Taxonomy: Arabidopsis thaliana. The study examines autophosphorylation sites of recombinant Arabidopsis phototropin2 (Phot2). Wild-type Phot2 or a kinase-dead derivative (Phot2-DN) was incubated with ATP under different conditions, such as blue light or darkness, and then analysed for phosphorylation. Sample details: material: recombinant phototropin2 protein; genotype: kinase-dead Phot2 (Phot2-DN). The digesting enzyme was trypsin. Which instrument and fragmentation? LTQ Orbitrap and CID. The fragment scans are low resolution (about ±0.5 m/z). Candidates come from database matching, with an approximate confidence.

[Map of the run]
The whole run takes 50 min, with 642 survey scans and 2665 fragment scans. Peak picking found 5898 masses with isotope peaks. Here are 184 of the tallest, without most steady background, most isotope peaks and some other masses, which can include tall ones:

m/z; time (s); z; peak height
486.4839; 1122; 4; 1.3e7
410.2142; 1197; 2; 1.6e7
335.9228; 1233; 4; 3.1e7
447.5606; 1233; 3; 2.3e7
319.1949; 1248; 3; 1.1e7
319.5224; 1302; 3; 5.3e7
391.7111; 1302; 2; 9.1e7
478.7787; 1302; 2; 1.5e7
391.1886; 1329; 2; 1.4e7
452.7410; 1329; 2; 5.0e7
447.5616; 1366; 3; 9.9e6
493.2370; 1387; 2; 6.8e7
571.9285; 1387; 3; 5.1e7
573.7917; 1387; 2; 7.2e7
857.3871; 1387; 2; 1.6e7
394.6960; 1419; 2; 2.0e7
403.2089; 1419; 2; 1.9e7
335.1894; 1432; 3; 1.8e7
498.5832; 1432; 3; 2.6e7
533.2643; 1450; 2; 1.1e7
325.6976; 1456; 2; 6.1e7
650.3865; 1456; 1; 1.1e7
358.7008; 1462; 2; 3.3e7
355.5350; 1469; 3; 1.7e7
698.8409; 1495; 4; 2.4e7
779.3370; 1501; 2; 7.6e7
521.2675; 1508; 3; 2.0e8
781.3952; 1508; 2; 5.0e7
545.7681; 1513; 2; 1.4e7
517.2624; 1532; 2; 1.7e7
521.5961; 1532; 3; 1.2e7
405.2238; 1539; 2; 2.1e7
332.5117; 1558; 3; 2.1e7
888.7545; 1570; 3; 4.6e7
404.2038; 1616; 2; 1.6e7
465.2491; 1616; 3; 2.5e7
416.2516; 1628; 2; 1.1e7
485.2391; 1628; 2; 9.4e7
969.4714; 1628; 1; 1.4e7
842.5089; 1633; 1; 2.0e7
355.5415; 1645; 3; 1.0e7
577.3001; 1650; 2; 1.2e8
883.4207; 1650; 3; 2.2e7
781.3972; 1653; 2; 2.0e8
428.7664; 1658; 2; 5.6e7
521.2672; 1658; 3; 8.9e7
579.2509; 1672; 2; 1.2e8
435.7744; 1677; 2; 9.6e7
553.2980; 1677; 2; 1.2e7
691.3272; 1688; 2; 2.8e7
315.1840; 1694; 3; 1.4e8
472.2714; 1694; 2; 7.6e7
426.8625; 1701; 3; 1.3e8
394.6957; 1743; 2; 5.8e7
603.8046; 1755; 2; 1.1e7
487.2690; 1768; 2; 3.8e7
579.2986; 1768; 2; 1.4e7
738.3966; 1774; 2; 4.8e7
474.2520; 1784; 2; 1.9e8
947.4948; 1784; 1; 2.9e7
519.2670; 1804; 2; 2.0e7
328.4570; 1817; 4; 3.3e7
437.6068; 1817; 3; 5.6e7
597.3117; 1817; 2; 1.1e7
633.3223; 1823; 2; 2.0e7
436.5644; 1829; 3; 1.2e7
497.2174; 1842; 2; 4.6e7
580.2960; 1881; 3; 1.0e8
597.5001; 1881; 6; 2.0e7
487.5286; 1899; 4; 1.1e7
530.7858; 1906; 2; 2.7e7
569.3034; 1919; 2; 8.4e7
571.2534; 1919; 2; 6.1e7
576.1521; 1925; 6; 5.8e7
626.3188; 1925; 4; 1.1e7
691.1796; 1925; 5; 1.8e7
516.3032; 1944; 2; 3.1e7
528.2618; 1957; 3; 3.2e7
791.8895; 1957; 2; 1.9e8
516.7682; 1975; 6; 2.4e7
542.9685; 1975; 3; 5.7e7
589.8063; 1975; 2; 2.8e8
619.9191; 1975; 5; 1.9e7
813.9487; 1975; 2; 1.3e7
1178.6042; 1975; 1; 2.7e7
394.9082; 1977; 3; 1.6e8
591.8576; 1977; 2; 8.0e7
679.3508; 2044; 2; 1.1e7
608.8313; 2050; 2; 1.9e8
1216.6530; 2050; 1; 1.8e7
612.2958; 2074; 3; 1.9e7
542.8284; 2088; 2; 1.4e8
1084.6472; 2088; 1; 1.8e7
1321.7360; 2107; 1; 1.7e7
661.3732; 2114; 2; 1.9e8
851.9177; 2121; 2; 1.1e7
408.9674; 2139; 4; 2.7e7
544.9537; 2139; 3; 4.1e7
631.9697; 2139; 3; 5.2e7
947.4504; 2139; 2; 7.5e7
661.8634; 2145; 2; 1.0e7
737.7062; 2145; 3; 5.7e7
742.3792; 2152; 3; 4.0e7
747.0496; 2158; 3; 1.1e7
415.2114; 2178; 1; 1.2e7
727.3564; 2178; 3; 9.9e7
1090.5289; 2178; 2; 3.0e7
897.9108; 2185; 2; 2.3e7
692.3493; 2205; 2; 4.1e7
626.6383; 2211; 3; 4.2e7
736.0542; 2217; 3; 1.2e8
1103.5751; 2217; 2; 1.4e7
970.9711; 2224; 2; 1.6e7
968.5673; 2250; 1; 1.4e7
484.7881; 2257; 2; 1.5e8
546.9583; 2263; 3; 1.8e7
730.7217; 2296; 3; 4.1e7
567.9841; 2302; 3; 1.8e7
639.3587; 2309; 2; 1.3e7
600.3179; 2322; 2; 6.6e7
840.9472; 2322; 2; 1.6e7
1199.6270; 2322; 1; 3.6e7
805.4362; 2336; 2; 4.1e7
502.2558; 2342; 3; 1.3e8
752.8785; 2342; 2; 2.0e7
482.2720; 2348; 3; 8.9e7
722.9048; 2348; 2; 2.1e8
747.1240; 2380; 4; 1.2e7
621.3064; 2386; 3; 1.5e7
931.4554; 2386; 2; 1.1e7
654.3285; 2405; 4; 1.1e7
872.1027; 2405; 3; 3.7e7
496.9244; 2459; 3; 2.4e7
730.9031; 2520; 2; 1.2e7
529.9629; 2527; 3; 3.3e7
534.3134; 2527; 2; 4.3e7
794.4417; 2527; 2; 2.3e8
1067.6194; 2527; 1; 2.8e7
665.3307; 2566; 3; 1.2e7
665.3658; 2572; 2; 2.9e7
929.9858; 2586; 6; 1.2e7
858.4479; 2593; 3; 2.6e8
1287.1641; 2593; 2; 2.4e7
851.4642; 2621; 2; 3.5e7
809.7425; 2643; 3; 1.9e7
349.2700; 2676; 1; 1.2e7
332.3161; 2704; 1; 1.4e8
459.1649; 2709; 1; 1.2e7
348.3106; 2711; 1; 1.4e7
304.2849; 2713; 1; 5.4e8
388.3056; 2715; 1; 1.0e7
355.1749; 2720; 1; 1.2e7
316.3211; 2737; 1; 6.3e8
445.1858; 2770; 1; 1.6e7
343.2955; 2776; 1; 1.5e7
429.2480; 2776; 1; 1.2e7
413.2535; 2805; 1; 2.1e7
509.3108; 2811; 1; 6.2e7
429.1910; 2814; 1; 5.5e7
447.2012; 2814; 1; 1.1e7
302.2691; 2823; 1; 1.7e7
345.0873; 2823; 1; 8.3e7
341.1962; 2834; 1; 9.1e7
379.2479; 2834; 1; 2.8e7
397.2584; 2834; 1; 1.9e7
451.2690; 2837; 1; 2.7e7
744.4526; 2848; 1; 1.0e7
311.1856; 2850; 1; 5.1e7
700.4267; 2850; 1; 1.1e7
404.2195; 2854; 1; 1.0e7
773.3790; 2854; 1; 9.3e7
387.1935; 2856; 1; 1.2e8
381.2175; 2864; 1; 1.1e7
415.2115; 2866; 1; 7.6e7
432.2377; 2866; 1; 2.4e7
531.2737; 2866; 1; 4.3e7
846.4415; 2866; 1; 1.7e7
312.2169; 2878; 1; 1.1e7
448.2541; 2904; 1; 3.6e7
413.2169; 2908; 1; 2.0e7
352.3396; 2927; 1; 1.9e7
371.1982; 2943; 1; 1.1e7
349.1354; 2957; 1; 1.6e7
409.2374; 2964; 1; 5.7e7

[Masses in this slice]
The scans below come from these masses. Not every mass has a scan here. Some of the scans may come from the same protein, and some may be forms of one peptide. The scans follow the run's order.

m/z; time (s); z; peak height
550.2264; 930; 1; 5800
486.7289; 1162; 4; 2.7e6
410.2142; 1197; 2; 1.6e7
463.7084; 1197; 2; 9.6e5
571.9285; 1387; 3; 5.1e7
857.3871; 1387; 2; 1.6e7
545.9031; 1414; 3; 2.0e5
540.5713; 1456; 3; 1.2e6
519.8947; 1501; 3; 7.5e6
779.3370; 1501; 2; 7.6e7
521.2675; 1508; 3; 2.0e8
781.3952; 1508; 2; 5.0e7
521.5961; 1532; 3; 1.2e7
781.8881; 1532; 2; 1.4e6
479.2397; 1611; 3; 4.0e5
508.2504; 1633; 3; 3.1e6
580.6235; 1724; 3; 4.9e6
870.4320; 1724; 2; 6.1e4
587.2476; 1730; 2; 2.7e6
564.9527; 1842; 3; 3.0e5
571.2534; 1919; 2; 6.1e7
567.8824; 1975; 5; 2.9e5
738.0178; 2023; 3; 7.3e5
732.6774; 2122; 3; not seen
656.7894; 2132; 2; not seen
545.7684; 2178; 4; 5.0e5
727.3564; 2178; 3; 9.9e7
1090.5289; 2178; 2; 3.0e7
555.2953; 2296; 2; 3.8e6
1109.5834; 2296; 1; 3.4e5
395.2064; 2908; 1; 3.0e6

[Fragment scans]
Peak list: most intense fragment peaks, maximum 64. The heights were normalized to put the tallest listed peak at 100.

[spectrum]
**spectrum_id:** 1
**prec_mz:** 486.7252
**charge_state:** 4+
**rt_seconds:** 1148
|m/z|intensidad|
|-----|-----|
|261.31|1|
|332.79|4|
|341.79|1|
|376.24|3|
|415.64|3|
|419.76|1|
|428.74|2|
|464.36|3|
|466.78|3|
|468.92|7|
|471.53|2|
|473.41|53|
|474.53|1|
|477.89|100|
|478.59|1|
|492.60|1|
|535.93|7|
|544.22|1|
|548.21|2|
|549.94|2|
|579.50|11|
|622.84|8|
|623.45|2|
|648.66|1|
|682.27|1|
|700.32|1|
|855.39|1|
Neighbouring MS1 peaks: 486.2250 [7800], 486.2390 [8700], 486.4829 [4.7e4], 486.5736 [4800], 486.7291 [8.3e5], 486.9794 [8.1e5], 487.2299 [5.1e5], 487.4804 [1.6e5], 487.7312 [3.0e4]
Marked peaks:
376.24: y3
548.21: y5
535.93: y10++
579.50: y11++
622.84: y12++
415.64: y12+++
477.89: y14+++
700.32: b7
Sequence: ETHGSTSSSSKPPLDGN[Deamidated]NK
Estimated probability: 0.70
Lower-ranked matches: ETHGSTSSSSKPPLDGNN[Deamidated]K (0.25)
The peaks do not settle the modification site.

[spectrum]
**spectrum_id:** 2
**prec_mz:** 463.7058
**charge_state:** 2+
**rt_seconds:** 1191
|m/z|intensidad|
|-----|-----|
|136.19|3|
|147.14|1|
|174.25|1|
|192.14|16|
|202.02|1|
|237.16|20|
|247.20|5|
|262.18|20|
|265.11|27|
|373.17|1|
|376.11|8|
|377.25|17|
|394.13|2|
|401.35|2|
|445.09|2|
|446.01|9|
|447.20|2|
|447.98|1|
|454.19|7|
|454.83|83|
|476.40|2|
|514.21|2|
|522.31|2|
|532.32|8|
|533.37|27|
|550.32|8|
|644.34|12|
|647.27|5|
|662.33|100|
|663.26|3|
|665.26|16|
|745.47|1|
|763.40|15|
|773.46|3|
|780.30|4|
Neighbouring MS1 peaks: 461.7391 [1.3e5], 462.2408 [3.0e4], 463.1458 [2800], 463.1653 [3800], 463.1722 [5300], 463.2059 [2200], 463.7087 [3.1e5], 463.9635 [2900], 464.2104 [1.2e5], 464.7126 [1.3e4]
Marked peaks:
147.14: y1
262.18: y2
377.25: y3
476.40: y4
533.37: y5
662.33: y6
763.40: y7
265.11: b2
394.13: b3
550.32: b5
665.26: b6
780.30: b7
644.34: y6-H2O
247.20: b2-H2O
376.11: b3-H2O
532.32: b5-H2O
647.27: b6-H2O
237.16: a2
454.83: p-H2O++
663.26: y6 iso1
Sequence: YTEGVN[Deamidated]DK
Estimated probability: 0.99
Lower-ranked matches: -

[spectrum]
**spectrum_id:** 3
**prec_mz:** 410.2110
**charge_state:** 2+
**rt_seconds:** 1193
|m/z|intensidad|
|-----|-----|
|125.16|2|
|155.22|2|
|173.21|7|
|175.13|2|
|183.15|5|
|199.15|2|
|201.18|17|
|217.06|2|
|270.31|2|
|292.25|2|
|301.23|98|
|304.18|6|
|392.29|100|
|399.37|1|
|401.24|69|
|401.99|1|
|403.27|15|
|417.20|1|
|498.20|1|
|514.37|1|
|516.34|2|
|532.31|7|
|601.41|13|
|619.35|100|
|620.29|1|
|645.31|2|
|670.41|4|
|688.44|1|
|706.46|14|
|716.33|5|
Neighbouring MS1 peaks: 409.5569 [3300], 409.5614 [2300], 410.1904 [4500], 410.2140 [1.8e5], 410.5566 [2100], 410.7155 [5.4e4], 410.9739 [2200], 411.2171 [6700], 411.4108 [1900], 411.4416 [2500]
Marked peaks:
175.13: y1
304.18: y2
403.27: y3
532.31: y4
619.35: y5
706.46: y6
201.18: b2
417.20: b4
516.34: b5
645.31: b6
601.41: y5-H2O
301.23: y5-H2O++
183.15: b2-H2O
173.21: a2
401.24: p-H2O++
620.29: y5 iso1
Sequence: LSSEVER
Estimated probability: 0.99
Lower-ranked matches: -

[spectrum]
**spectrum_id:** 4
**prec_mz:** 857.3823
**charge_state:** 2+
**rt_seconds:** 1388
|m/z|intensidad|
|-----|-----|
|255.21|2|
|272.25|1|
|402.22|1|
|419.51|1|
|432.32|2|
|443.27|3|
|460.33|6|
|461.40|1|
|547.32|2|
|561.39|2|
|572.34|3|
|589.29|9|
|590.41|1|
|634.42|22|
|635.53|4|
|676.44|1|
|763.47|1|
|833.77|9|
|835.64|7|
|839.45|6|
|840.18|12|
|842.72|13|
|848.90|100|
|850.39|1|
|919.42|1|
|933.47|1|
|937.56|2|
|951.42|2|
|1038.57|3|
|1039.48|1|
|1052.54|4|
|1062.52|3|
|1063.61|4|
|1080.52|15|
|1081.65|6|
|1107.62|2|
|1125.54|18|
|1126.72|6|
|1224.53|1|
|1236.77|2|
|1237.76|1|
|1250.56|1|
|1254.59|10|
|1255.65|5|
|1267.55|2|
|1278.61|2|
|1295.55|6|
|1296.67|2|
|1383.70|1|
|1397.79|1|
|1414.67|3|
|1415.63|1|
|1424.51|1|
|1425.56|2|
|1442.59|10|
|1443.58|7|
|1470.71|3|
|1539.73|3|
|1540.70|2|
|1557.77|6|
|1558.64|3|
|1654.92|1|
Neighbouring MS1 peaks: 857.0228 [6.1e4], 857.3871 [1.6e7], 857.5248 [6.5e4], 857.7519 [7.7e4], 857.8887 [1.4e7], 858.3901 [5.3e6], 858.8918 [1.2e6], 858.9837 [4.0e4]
Marked peaks:
272.25: y2
547.32: y5
634.42: y6
763.47: y7
1038.57: y10
1125.54: y11
1254.59: y12
1470.71: y14
1557.77: y15
460.33: b4
589.29: b5
951.42: b9
1080.52: b10
1224.53: b12
1295.55: b13
1442.59: b14
443.27: b4-NH3
572.34: b5-NH3
933.47: b9-H2O
1062.52: b10-H2O
1063.61: b10-NH3
1425.56: b14-NH3
1052.54: a10
1267.55: a13
1414.67: a14
461.40: b4 iso1
590.41: b5 iso1
635.53: y6 iso1
1039.48: y10 iso1
1081.65: b10 iso1
1126.72: y11 iso1
1255.65: y12 iso1
1296.67: b13 iso1
1443.58: b14 iso1
1558.64: y15 iso1
Sequence: RSSEESTSSESGAFPR
Estimated probability: 0.99
Lower-ranked matches: -

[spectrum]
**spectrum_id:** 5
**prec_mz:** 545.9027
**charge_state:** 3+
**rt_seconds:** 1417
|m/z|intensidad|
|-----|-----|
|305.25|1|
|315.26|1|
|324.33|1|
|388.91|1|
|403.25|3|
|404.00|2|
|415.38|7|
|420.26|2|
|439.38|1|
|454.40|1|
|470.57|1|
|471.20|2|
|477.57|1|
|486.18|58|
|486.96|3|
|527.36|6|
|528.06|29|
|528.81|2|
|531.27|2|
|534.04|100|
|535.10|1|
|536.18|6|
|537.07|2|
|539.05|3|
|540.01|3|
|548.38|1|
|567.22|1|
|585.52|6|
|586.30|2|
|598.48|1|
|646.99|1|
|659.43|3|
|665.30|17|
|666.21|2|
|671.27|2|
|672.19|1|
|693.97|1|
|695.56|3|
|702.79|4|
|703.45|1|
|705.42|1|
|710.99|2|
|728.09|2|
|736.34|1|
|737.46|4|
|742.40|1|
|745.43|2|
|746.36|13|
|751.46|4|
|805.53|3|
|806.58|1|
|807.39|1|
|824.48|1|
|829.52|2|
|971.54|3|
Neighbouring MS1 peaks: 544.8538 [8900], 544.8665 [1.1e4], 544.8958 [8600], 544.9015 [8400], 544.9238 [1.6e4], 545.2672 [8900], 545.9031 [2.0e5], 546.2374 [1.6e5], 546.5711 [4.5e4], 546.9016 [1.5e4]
Marked peaks:
695.56: y6
971.54: y8
486.18: y8++
659.43: y10++
746.36: y12++
665.30: b6
745.43: b13++
403.25: y4-NH3
531.27: y5-NH3
666.21: b6 iso1
Sequence: GSSSKW[Dioxidation]M[Oxidation]EFQDSAK
Estimated probability: 0.85
Lower-ranked matches: other (0.15)

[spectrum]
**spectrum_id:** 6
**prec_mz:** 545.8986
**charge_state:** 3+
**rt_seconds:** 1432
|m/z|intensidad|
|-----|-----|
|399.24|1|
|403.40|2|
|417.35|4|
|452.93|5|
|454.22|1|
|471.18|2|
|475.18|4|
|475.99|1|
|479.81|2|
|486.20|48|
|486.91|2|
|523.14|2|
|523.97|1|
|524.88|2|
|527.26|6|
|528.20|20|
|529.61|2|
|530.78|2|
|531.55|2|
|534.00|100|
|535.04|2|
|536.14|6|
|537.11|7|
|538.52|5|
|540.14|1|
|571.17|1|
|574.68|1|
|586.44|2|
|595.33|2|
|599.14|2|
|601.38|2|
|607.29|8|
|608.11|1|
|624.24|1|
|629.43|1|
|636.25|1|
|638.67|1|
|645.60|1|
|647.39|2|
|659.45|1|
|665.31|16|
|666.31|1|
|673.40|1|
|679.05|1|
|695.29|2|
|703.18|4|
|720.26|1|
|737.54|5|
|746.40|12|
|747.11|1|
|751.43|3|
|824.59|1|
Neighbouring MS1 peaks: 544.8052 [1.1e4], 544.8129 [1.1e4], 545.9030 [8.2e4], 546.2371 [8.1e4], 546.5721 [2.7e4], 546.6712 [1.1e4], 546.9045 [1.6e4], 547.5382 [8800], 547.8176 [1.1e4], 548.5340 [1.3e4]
Same precursor as scan 5 and at about the same time. Recurring here: that scan's b6, y8++ and y12++.
Marked peaks:
486.20: y8++
595.33: y9++
746.40: y12++
665.31: b6
666.31: b6 iso1
Sequence: GSSSKW[Dioxidation]M[Oxidation]EFQDSAK
Estimated probability: 0.90
Lower-ranked matches: -

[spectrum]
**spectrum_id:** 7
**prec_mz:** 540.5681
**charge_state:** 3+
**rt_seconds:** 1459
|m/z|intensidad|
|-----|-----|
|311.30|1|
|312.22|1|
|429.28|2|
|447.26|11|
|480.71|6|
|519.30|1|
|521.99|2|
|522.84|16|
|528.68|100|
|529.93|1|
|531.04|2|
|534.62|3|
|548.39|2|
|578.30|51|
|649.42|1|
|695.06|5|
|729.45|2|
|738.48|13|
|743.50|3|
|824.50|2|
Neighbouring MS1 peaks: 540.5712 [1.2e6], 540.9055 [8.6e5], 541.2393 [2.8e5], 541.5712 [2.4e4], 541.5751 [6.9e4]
Marked peaks:
548.39: y5
824.50: y7
695.06: y11++
738.48: y12++
521.99: y13+++
447.26: b5
649.42: b6
578.30: y9-H2O++
534.62: p-H2O+++
Sequence: GSSSKW[Oxidation]M[Oxidation]EFQDSAK
Estimated probability: 0.40
Lower-ranked matches: other (0.60)

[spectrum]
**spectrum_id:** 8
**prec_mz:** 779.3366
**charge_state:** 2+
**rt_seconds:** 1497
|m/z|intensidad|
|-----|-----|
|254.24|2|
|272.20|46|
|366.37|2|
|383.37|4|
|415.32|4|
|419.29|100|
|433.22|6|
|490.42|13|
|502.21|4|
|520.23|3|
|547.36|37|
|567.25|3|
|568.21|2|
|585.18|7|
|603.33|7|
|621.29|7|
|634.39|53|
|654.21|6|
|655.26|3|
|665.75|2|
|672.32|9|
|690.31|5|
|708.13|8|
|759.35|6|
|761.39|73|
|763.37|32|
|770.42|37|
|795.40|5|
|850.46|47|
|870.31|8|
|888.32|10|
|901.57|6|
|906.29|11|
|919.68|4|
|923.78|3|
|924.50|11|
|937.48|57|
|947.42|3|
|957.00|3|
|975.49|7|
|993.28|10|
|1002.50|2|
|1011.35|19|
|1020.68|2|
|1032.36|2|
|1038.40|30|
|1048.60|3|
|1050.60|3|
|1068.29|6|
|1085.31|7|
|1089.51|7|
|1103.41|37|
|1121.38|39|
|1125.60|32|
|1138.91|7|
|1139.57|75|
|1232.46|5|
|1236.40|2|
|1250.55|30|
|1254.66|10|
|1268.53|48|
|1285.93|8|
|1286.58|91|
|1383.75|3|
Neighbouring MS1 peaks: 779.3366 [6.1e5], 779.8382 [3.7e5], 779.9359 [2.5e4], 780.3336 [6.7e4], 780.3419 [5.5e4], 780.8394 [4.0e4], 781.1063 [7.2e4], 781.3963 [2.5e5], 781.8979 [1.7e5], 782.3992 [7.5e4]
Against scan 4, the neutral mass is about 156.09 Da lighter. Recurring here: scan 4's y2, y5, y6, y7, y10, y11 and y12. Shifted by that mass: scan 4's b5 to 433.22 (b4 here), b9 to 795.40 (b8 here), b10 to 924.50 (b9 here), b13 to 1139.57 (b12 here), b14 to 1286.58 (b13 here).
Marked peaks:
272.20: y2
419.29: y3
490.42: y4
547.36: y5
634.39: y6
763.37: y7
850.46: y8
937.48: y9
1038.40: y10
1125.60: y11
1254.66: y12
433.22: b4
520.23: b5
621.29: b6
795.40: b8
924.50: b9
1011.35: b10
1139.57: b12
1286.58: b13
254.24: y2-H2O
415.32: b4-H2O
502.21: b5-H2O
603.33: b6-H2O
690.31: b7-H2O
906.29: b9-H2O
993.28: b10-H2O
1121.38: b12-H2O
1268.53: b13-H2O
770.42: p-H2O++
Sequence: SSEESTSSESGAFPR
Estimated probability: 0.99
Lower-ranked matches: -

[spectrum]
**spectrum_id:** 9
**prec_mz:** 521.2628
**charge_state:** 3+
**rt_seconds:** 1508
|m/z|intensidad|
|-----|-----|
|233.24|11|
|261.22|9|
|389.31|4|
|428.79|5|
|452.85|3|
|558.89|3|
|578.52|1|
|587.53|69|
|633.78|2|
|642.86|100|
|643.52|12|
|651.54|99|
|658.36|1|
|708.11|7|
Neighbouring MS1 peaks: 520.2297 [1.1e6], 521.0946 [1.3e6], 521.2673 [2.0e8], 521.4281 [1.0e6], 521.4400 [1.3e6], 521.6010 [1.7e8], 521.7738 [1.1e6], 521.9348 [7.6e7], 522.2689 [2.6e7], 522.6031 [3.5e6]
Marked peaks:
452.85: y8++
587.53: y11++
651.54: y12++
708.11: y13++
261.22: b2
389.31: b3
658.36: b6
233.24: a2
Sequence: FLQGPDTDKNEVAK
Estimated probability: 0.90
Lower-ranked matches: -

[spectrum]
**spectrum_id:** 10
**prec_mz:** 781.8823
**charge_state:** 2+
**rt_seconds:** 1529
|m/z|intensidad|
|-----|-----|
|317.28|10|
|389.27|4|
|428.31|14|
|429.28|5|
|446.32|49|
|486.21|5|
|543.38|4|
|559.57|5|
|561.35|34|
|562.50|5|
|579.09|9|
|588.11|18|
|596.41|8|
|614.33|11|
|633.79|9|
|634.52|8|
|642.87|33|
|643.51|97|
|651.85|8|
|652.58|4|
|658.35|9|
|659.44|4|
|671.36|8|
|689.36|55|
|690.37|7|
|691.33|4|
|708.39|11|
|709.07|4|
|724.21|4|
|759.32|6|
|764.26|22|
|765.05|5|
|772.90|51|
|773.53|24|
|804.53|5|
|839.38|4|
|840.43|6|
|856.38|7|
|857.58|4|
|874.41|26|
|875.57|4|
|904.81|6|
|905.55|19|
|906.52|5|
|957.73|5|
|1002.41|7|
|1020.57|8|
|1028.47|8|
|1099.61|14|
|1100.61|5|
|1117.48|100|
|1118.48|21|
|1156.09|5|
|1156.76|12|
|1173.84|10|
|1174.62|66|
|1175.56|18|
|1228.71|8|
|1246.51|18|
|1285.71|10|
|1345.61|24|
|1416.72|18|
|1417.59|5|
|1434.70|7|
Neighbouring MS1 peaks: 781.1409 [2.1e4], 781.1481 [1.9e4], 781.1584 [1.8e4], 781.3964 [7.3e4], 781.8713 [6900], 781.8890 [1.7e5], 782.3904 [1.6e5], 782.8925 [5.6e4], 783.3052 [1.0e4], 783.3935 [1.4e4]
Relative to scan 9, the neutral mass is about 0.98 Da heavier. Shared peaks include scan 9's b3, b6, y12++ and y13++.
Marked peaks:
317.28: y3
446.32: y4
561.35: y5
689.36: y6
804.53: y7
905.55: y8
1020.57: y9
1117.48: y10
1174.62: y11
588.11: y11++
651.85: y12++
708.39: y13++
389.27: b3
658.35: b6
759.32: b7
874.41: b8
1246.51: b11
1345.61: b12
1416.72: b13
671.36: y6-H2O
1285.71: y12-NH3
642.87: y12-H2O++
856.38: b8-H2O
428.31: b4-H2O or y4-H2O
1099.61: y10-H2O or b10-H2O
772.90: p-H2O++
562.50: y5 iso1
659.44: b6 iso1
690.37: y6 iso1
875.57: b8 iso1
906.52: y8 iso1
1118.48: y10 iso1
1175.56: y11 iso1
1417.59: b13 iso1
Sequence: FLQGPDTDKN[Deamidated]EVAK
Estimated probability: 0.95
Lower-ranked matches: -

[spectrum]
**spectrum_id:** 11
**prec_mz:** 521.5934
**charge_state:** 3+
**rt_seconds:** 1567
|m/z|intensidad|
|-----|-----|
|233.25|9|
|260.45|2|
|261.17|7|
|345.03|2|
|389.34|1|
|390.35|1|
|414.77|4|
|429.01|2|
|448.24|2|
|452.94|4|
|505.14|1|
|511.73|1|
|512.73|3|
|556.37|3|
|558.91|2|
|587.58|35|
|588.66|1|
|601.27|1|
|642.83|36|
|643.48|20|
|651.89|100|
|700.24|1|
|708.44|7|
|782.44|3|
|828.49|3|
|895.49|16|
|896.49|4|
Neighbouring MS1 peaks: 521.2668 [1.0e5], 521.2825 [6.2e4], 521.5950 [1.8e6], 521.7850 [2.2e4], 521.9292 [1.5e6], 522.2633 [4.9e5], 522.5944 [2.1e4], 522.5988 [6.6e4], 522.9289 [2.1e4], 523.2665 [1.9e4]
Marked peaks:
345.03: y6++
452.94: y8++
587.58: y11++
651.89: y12++
708.44: y13++
261.17: b2
642.83: y12-H2O++
233.25: a2
Sequence: FLQ[Deamidated]GPDTDKNEVAK
Estimated probability: 0.45
Lower-ranked matches: FLQGPDTDKN[Deamidated]EVAK (0.40); other (0.15)
The peaks do not settle the modification site.

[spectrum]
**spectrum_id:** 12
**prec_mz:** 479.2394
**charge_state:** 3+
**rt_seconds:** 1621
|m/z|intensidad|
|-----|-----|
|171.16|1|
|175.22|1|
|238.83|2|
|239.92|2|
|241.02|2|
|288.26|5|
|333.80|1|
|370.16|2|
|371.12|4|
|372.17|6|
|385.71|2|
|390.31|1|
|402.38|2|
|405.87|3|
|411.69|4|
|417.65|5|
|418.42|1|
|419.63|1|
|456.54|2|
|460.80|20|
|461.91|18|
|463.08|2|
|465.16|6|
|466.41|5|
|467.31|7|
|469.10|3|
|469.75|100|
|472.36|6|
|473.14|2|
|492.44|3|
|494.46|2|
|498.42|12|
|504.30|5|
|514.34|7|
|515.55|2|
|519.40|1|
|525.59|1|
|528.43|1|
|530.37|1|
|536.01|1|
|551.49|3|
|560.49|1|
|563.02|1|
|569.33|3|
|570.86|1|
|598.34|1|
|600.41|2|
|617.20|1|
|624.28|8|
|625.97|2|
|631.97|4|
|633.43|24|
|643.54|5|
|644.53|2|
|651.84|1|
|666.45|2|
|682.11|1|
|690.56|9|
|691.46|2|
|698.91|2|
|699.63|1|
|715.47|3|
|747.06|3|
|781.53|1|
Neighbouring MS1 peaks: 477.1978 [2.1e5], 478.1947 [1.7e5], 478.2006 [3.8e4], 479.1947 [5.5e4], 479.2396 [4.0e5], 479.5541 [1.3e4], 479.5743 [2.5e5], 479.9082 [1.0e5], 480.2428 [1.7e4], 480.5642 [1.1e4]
Marked peaks:
551.49: y5
666.45: y6
569.33: y11++
633.43: y12++
Sequence: AVKPDSGDDGISFK
Estimated probability: 0.90
Lower-ranked matches: -

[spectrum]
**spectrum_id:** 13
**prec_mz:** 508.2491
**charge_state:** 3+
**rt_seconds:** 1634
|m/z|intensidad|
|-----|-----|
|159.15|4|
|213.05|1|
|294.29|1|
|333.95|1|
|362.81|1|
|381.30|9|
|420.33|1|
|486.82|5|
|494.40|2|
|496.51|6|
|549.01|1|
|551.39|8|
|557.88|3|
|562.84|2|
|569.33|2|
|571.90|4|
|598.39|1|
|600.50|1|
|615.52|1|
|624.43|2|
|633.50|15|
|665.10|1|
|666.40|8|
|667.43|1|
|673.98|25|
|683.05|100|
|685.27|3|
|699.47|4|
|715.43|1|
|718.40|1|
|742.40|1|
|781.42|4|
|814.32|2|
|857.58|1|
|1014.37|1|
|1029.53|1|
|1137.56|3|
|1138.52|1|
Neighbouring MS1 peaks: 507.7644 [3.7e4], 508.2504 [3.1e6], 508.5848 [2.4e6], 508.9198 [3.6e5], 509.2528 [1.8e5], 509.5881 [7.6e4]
Relative to scan 12, this peptide measures about 87.03 Da heavier. The peaks in common include scan 12's y5, y6, y11++ and y12++.
Marked peaks:
381.30: y3
494.40: y4
551.39: y5
666.40: y6
781.42: y7
1137.56: y11
569.33: y11++
633.50: y12++
683.05: y13++
159.15: b2
598.39: b6
685.27: b7
742.40: b8
486.82: b10++
1029.53: b11
571.90: b12++
624.43: y12-H2O++
673.98: y13-H2O++
1138.52: y11 iso1
Sequence: SAVKPDSGDDGISFK
Estimated probability: 0.99
Lower-ranked matches: -

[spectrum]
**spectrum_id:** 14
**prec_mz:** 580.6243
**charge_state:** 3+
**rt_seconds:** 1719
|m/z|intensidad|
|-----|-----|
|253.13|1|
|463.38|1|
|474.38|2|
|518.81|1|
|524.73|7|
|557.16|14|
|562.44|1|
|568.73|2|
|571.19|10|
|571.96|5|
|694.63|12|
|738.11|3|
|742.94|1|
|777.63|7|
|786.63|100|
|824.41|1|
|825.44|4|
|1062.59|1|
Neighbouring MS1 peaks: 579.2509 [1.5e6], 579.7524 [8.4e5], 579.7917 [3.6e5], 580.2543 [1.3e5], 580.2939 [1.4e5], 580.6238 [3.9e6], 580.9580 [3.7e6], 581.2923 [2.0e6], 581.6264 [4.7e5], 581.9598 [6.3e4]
Marked peaks:
694.63: y12++
738.11: y13++
786.63: y14++
524.73: y14+++
557.16: y15+++
777.63: y14-H2O++
Sequence: APPSPLN[Deamidated]DAESLSERR
Estimated probability: 0.80
Lower-ranked matches: other (0.20)

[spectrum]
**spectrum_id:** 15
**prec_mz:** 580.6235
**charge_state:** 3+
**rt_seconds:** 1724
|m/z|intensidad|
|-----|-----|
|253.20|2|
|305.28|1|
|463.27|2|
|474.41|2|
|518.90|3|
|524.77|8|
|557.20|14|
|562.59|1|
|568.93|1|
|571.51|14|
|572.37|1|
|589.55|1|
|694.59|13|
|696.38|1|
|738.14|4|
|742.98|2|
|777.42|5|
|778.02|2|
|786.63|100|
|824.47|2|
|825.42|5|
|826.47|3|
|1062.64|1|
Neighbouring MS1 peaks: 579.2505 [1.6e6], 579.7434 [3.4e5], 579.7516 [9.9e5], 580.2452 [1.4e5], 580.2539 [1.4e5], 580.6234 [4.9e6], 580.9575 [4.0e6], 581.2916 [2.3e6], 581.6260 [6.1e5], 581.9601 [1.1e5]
Marked peaks:
694.59: y12++
738.14: y13++
786.63: y14++
524.77: y14+++
557.20: y15+++
777.42: y14-H2O++
Sequence: APPSPLN[Deamidated]DAESLSERR
Estimated probability: 0.85
Lower-ranked matches: other (0.15)

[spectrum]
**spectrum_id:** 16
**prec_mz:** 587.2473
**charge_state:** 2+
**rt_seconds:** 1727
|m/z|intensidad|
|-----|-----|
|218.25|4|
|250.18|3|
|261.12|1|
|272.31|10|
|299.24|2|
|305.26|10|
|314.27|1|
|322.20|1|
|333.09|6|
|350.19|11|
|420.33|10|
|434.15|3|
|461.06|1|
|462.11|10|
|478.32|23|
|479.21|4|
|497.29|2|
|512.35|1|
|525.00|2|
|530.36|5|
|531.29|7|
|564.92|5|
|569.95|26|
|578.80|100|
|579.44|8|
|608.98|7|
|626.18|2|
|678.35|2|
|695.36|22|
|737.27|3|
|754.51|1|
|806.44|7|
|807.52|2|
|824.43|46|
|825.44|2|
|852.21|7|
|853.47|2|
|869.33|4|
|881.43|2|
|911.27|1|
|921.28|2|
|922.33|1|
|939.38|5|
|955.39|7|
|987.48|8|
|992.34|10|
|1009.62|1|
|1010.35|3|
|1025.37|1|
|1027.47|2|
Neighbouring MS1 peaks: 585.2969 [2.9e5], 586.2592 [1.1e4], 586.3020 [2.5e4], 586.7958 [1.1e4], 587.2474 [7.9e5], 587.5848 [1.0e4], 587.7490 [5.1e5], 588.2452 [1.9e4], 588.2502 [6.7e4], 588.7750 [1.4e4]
Marked peaks:
218.25: y2
305.26: y3
420.33: y4
695.36: y6
824.43: y7
955.39: y8
478.32: y8++
350.19: b2
479.21: b3
626.18: b4
869.33: b6
1027.47: b8
530.36: y5-H2O
531.29: y5-NH3
806.44: y7-H2O
333.09: b2-NH3
737.27: b5-NH3
852.21: b6-NH3
939.38: b7-NH3
1010.35: b8-NH3
807.52: y7-H2O iso1
825.44: y7 iso1
Sequence: W[Dioxidation]MEFQDSAK
Estimated probability: 0.75
Lower-ranked matches: WM[Dioxidation]EFQDSAK (0.10)
The peaks do not settle the modification site.

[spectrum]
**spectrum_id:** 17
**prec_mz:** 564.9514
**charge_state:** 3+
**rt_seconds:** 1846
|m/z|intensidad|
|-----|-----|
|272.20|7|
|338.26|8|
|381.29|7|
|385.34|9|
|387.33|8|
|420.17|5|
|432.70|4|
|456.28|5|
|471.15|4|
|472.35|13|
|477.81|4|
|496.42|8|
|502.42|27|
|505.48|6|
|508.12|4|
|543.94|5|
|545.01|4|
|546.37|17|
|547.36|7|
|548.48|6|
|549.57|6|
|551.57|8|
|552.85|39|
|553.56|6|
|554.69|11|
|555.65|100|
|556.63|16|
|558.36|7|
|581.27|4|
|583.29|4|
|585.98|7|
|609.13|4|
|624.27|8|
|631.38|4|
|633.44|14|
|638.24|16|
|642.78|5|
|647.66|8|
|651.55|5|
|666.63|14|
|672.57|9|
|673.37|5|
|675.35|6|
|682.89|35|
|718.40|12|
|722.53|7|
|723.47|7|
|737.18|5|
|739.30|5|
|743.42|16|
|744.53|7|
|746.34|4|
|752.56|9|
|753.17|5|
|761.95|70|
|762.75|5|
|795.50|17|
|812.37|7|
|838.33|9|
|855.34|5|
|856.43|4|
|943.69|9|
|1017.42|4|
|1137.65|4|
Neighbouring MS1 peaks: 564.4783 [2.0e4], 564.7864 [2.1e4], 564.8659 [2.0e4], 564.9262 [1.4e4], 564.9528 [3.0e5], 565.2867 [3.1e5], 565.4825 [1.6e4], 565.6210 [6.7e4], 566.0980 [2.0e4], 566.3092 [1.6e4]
Against scan 13, the neutral mass is about 170.11 Da heavier. Recurring here: scan 13's y3, y5, y6, y11, y12++ and y13++.
Marked peaks:
381.29: y3
551.57: y5
666.63: y6
1137.65: y11
633.44: y12++
682.89: y13++
718.40: y14++
761.95: y15++
546.37: y16+++
Sequence: GLSAVKPDSGDDGISFK
Estimated probability: 0.99
Lower-ranked matches: -

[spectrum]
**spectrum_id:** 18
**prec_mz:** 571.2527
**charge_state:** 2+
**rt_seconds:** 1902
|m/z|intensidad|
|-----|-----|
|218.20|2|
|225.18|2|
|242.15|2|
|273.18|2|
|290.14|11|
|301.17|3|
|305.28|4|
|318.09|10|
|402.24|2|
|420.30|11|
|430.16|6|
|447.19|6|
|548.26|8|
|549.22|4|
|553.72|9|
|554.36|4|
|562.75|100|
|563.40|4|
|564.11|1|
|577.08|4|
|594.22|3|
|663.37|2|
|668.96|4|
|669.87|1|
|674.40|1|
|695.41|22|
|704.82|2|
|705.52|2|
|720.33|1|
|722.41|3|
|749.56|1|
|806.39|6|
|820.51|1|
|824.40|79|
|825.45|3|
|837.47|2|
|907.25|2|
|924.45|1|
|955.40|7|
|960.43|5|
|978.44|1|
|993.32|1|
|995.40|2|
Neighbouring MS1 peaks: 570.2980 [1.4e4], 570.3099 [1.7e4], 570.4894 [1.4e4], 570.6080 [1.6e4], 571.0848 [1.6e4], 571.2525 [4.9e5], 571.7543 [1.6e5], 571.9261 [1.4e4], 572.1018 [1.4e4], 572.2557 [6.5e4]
Marked peaks:
218.20: y2
305.28: y3
420.30: y4
548.26: y5
695.41: y6
824.40: y7
955.40: y8
318.09: b2
447.19: b3
594.22: b4
722.41: b5
837.47: b6
995.40: b8
402.24: y4-H2O
806.39: y7-H2O
430.16: b3-NH3
290.14: a2
549.22: y5 iso1
825.45: y7 iso1
Sequence: WMEFQDSAK
Estimated probability: 0.99
Lower-ranked matches: -

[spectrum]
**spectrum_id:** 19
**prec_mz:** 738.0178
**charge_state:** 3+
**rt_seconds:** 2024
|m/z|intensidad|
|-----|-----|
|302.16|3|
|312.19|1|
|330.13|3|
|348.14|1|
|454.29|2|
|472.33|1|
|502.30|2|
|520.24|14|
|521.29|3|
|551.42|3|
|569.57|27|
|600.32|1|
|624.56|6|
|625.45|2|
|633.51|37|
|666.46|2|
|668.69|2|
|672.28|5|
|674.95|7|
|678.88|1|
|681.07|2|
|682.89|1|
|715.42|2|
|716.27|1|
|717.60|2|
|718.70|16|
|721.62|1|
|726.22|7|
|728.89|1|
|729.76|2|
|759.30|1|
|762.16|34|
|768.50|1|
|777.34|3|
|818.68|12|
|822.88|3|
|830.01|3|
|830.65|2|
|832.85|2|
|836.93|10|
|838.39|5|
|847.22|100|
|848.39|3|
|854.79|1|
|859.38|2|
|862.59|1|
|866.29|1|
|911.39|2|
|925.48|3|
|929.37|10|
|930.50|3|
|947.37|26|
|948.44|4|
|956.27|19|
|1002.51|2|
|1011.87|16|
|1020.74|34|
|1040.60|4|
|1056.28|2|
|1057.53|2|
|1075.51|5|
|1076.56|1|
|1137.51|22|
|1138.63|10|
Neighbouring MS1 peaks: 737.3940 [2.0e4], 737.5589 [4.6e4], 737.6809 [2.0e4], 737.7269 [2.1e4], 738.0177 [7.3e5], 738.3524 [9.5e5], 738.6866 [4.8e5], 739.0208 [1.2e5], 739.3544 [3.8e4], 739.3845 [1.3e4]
Compared with scan 17, the neutral mass is about 519.20 Da heavier. The peaks in common include scan 17's y5, y6, y11, y12++, y14++ and y15++.
Marked peaks:
551.42: y5
666.46: y6
838.39: y8
925.48: y9
1040.60: y10
1137.51: y11
569.57: y11++
633.51: y12++
718.70: y14++
762.16: y15++
818.68: y16++
847.22: y17++
956.27: y18++
1020.74: y19++
302.16: b3
520.24: b4
777.34: b7
848.39: b8
947.37: b9
1075.51: b10
672.28: b6-H2O
929.37: b9-H2O
1057.53: b10-H2O
1011.87: y19-NH3++ or y19-H2O++
521.29: b4 iso1
930.50: b9-H2O iso1
948.44: b9 iso1
1076.56: b10 iso1
1138.63: y11 iso1
Sequence: TAEW[Dioxidation]GLSAVKPDSGDDGISFK
Estimated probability: 0.90
Lower-ranked matches: -

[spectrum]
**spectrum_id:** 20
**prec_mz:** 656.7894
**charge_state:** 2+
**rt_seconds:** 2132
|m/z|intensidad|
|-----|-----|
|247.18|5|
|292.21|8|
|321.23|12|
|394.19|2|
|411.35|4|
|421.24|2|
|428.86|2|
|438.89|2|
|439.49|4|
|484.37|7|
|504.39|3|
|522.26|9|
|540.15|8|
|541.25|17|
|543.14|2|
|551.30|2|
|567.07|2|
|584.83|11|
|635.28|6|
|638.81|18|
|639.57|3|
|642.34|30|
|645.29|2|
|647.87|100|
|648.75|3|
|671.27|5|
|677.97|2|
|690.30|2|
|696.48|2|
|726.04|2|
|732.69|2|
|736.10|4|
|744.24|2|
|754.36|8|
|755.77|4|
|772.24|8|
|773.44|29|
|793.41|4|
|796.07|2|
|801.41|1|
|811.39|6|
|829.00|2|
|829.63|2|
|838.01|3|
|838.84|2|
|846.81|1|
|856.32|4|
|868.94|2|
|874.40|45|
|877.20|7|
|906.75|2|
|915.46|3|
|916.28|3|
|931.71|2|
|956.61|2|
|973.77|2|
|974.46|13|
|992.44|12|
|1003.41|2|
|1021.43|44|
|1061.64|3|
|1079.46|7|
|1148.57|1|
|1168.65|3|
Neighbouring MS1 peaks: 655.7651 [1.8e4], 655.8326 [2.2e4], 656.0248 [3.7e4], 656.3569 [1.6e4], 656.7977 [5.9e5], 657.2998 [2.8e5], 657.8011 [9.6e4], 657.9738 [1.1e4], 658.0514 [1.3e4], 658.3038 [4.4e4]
Marked peaks:
321.23: y3
484.37: y4
541.25: y5
642.34: y6
773.44: y7
874.40: y8
1021.43: y9
1168.65: y10
584.83: y10++
292.21: b3
540.15: b5
671.27: b6
772.24: b7
992.44: b9
1079.46: b10
856.32: y8-H2O
1003.41: y9-H2O
421.24: b4-H2O
522.26: b5-H2O
754.36: b7-H2O
811.39: b8-H2O
974.46: b9-H2O
411.35: a4
647.87: p-H2O++
Sequence: SGFFTMTGYSSK
Estimated probability: 0.99
Lower-ranked matches: -

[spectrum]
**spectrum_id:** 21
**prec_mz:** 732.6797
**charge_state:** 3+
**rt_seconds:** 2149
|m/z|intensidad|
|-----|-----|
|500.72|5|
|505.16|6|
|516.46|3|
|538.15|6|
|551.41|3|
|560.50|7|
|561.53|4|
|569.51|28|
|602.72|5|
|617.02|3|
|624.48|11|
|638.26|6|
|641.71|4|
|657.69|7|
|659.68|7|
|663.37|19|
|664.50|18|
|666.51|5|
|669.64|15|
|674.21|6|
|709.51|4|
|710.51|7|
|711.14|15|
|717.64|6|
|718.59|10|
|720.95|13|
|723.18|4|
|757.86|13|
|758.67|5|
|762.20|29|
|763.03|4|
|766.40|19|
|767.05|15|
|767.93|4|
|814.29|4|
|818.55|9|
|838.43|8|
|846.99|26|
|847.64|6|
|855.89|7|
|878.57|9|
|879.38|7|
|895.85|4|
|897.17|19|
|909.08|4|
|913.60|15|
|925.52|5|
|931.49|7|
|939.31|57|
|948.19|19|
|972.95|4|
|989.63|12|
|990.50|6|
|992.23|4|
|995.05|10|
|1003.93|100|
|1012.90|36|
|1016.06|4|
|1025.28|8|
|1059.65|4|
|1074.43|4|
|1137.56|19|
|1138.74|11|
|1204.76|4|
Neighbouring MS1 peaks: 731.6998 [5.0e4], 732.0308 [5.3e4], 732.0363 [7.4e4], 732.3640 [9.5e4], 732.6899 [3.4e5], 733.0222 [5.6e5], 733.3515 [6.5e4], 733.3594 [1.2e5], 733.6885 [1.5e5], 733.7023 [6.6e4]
Compared with scan 19, this peptide measures about 16.01 Da lighter. Recurring here: scan 19's y8, y9, y11, y11++, y14++, y15++, y16++ and y17++. Moved by the same mass, divided by the ion's charge: that scan's b9 to 931.49, b10 to 1059.65, y18++ to 948.19, y19++ to 1012.90.
Marked peaks:
551.41: y5
666.51: y6
838.43: y8
925.52: y9
1137.56: y11
569.51: y11++
718.59: y14++
762.20: y15++
818.55: y16++
846.99: y17++
948.19: y18++
1012.90: y19++
931.49: b9
1059.65: b10
1025.28: b20++
624.48: y12-H2O++
939.31: y18-H2O++ or y18-NH3++
1003.93: y19-H2O++ or y19-NH3++
1138.74: y11 iso1
Sequence: TAEW[Oxidation]GLSAVKPDSGDDGISFK
Estimated probability: 0.90
Lower-ranked matches: -

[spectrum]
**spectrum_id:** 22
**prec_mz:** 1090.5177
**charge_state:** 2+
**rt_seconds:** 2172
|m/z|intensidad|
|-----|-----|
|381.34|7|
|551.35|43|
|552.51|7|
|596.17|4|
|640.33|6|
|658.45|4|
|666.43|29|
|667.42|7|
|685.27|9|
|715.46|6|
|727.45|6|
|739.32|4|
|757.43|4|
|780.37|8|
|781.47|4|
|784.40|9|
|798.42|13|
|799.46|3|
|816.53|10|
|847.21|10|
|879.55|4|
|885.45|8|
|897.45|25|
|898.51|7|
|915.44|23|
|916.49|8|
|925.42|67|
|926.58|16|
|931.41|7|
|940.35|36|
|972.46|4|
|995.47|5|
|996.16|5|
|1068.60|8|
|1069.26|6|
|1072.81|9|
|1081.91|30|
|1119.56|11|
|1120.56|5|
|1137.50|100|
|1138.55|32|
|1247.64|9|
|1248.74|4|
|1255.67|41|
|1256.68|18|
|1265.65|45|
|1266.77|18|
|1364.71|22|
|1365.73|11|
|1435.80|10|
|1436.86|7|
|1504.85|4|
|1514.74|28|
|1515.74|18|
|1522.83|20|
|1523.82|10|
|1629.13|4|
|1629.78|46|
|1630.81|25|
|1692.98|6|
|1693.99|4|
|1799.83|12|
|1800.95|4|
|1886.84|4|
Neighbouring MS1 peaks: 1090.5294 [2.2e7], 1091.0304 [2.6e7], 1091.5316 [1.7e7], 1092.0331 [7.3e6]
Relative to scan 21, this peptide measures about 16.00 Da lighter. Shared peaks include that scan's y5, y6, y9, y11 and y17++. Moved by the same mass, divided by the ion's charge: that scan's b9 to 915.44, y18++ to 940.35.
Marked peaks:
381.34: y3
551.35: y5
666.43: y6
925.42: y9
1137.50: y11
1265.65: y12
1364.71: y13
1435.80: y14
1522.83: y15
1692.98: y17
847.21: y17++
940.35: y18++
658.45: b6
816.53: b8
915.44: b9
1255.67: b12
1514.74: b15
1629.78: b16
1799.83: b18
1886.84: b19
1119.56: y11-H2O
1247.64: y12-H2O
1504.85: y15-H2O
995.47: y19-H2O++
640.33: b6-H2O
727.45: b7-H2O
798.42: b8-H2O
897.45: b9-H2O
552.51: y5 iso1
667.42: y6 iso1
799.46: b8-H2O iso1
898.51: b9-H2O iso1
916.49: b9 iso1
926.58: y9 iso1
1138.55: y11 iso1
1248.74: y12-H2O iso1
1256.68: b12 iso1
1266.77: y12 iso1
1365.73: y13 iso1
1436.86: y14 iso1
1515.74: b15 iso1
1523.82: y15 iso1
1630.81: b16 iso1
1693.99: y17 iso1
1800.95: b18 iso1
Sequence: TAEWGLSAVKPDSGDDGISFK
Estimated probability: 0.99
Lower-ranked matches: -

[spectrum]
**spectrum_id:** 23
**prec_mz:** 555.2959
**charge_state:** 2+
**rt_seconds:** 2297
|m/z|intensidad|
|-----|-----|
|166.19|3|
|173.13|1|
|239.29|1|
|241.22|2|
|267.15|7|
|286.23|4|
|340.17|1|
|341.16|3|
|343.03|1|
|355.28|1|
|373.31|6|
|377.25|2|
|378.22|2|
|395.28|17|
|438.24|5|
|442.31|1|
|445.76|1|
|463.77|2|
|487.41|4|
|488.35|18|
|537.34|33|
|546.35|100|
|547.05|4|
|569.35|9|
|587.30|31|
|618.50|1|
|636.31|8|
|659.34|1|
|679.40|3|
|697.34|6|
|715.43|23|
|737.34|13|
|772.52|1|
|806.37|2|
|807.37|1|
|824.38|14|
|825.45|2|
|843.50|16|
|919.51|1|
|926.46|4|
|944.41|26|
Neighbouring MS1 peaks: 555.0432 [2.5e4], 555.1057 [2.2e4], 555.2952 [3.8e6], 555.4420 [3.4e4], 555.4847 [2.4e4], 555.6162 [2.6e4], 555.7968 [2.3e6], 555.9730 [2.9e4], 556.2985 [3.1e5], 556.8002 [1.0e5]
Marked peaks:
166.19: y1
267.15: y2
395.28: y3
636.31: y5
737.34: y6
824.38: y7
286.23: b3
373.31: b4
587.30: b6
715.43: b7
843.50: b8
944.41: b9
377.25: y3-H2O
806.37: y7-H2O
569.35: b6-H2O
697.34: b7-H2O
926.46: b9-H2O
546.35: p-H2O++
Sequence: TALSTLQQTF
Estimated probability: 0.99
Lower-ranked matches: -

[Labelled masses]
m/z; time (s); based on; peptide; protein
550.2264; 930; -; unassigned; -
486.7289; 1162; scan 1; ETHGSTSSSSKPPLDGN[Deamidated]NK (site uncertain); PHOT2
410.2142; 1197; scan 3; LSSEVER; PHOT2
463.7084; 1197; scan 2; YTEGVN[Deamidated]DK; PHOT2
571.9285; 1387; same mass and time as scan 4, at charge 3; RSSEESTSSESGAFPR; PHOT2
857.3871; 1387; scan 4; RSSEESTSSESGAFPR; PHOT2
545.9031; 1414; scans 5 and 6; GSSSKW[Dioxidation]M[Oxidation]EFQDSAK; PHOT2
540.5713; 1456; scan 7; GSSSKW[Oxidation]M[Oxidation]EFQDSAK (only a guess); PHOT2, if the peptide is right
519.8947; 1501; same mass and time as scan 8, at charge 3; SSEESTSSESGAFPR; PHOT2
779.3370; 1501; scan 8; SSEESTSSESGAFPR; PHOT2
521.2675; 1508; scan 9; FLQGPDTDKNEVAK; PHOT2
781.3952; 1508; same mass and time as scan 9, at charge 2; FLQGPDTDKNEVAK; PHOT2
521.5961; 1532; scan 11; FLQ[Deamidated]GPDTDKNEVAK (site uncertain); PHOT2
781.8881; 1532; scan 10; FLQGPDTDKN[Deamidated]EVAK; PHOT2
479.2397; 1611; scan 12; AVKPDSGDDGISFK; PHOT2
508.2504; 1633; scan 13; SAVKPDSGDDGISFK; PHOT2
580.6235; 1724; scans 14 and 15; APPSPLN[Deamidated]DAESLSERR; PHOT2
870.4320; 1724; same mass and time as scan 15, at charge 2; APPSPLN[Deamidated]DAESLSERR; PHOT2
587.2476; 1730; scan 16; W[Dioxidation]MEFQDSAK (site uncertain); PHOT2
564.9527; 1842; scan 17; GLSAVKPDSGDDGISFK; PHOT2
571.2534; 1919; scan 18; WMEFQDSAK; PHOT2
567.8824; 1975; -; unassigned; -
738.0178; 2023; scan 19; TAEW[Dioxidation]GLSAVKPDSGDDGISFK; PHOT2
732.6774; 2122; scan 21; TAEW[Oxidation]GLSAVKPDSGDDGISFK; PHOT2
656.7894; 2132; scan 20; SGFFTMTGYSSK; PHOT2
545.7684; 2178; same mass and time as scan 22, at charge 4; TAEWGLSAVKPDSGDDGISFK; PHOT2
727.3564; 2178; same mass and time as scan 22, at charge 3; TAEWGLSAVKPDSGDDGISFK; PHOT2
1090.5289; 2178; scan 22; TAEWGLSAVKPDSGDDGISFK; PHOT2
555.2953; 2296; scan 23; TALSTLQQTF; PHOT2
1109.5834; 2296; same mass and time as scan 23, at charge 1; TALSTLQQTF; PHOT2
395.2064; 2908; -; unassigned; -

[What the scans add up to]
- Scans 1, 2, 3, 4, 5, 6, 8, 9, 10, 11, 12, 13, 15, 16, 17, 18, 19, 20, 21, 22 and 23: 15 peptides of Phototropin-2 (PHOT2, P93025). These scans cover residues 6-21, 33-65, 70-97, 104-119, 126-135, 152-163, 172-185 and 239-246 of its 915 residues. Scans 7 and 14 may belong here too.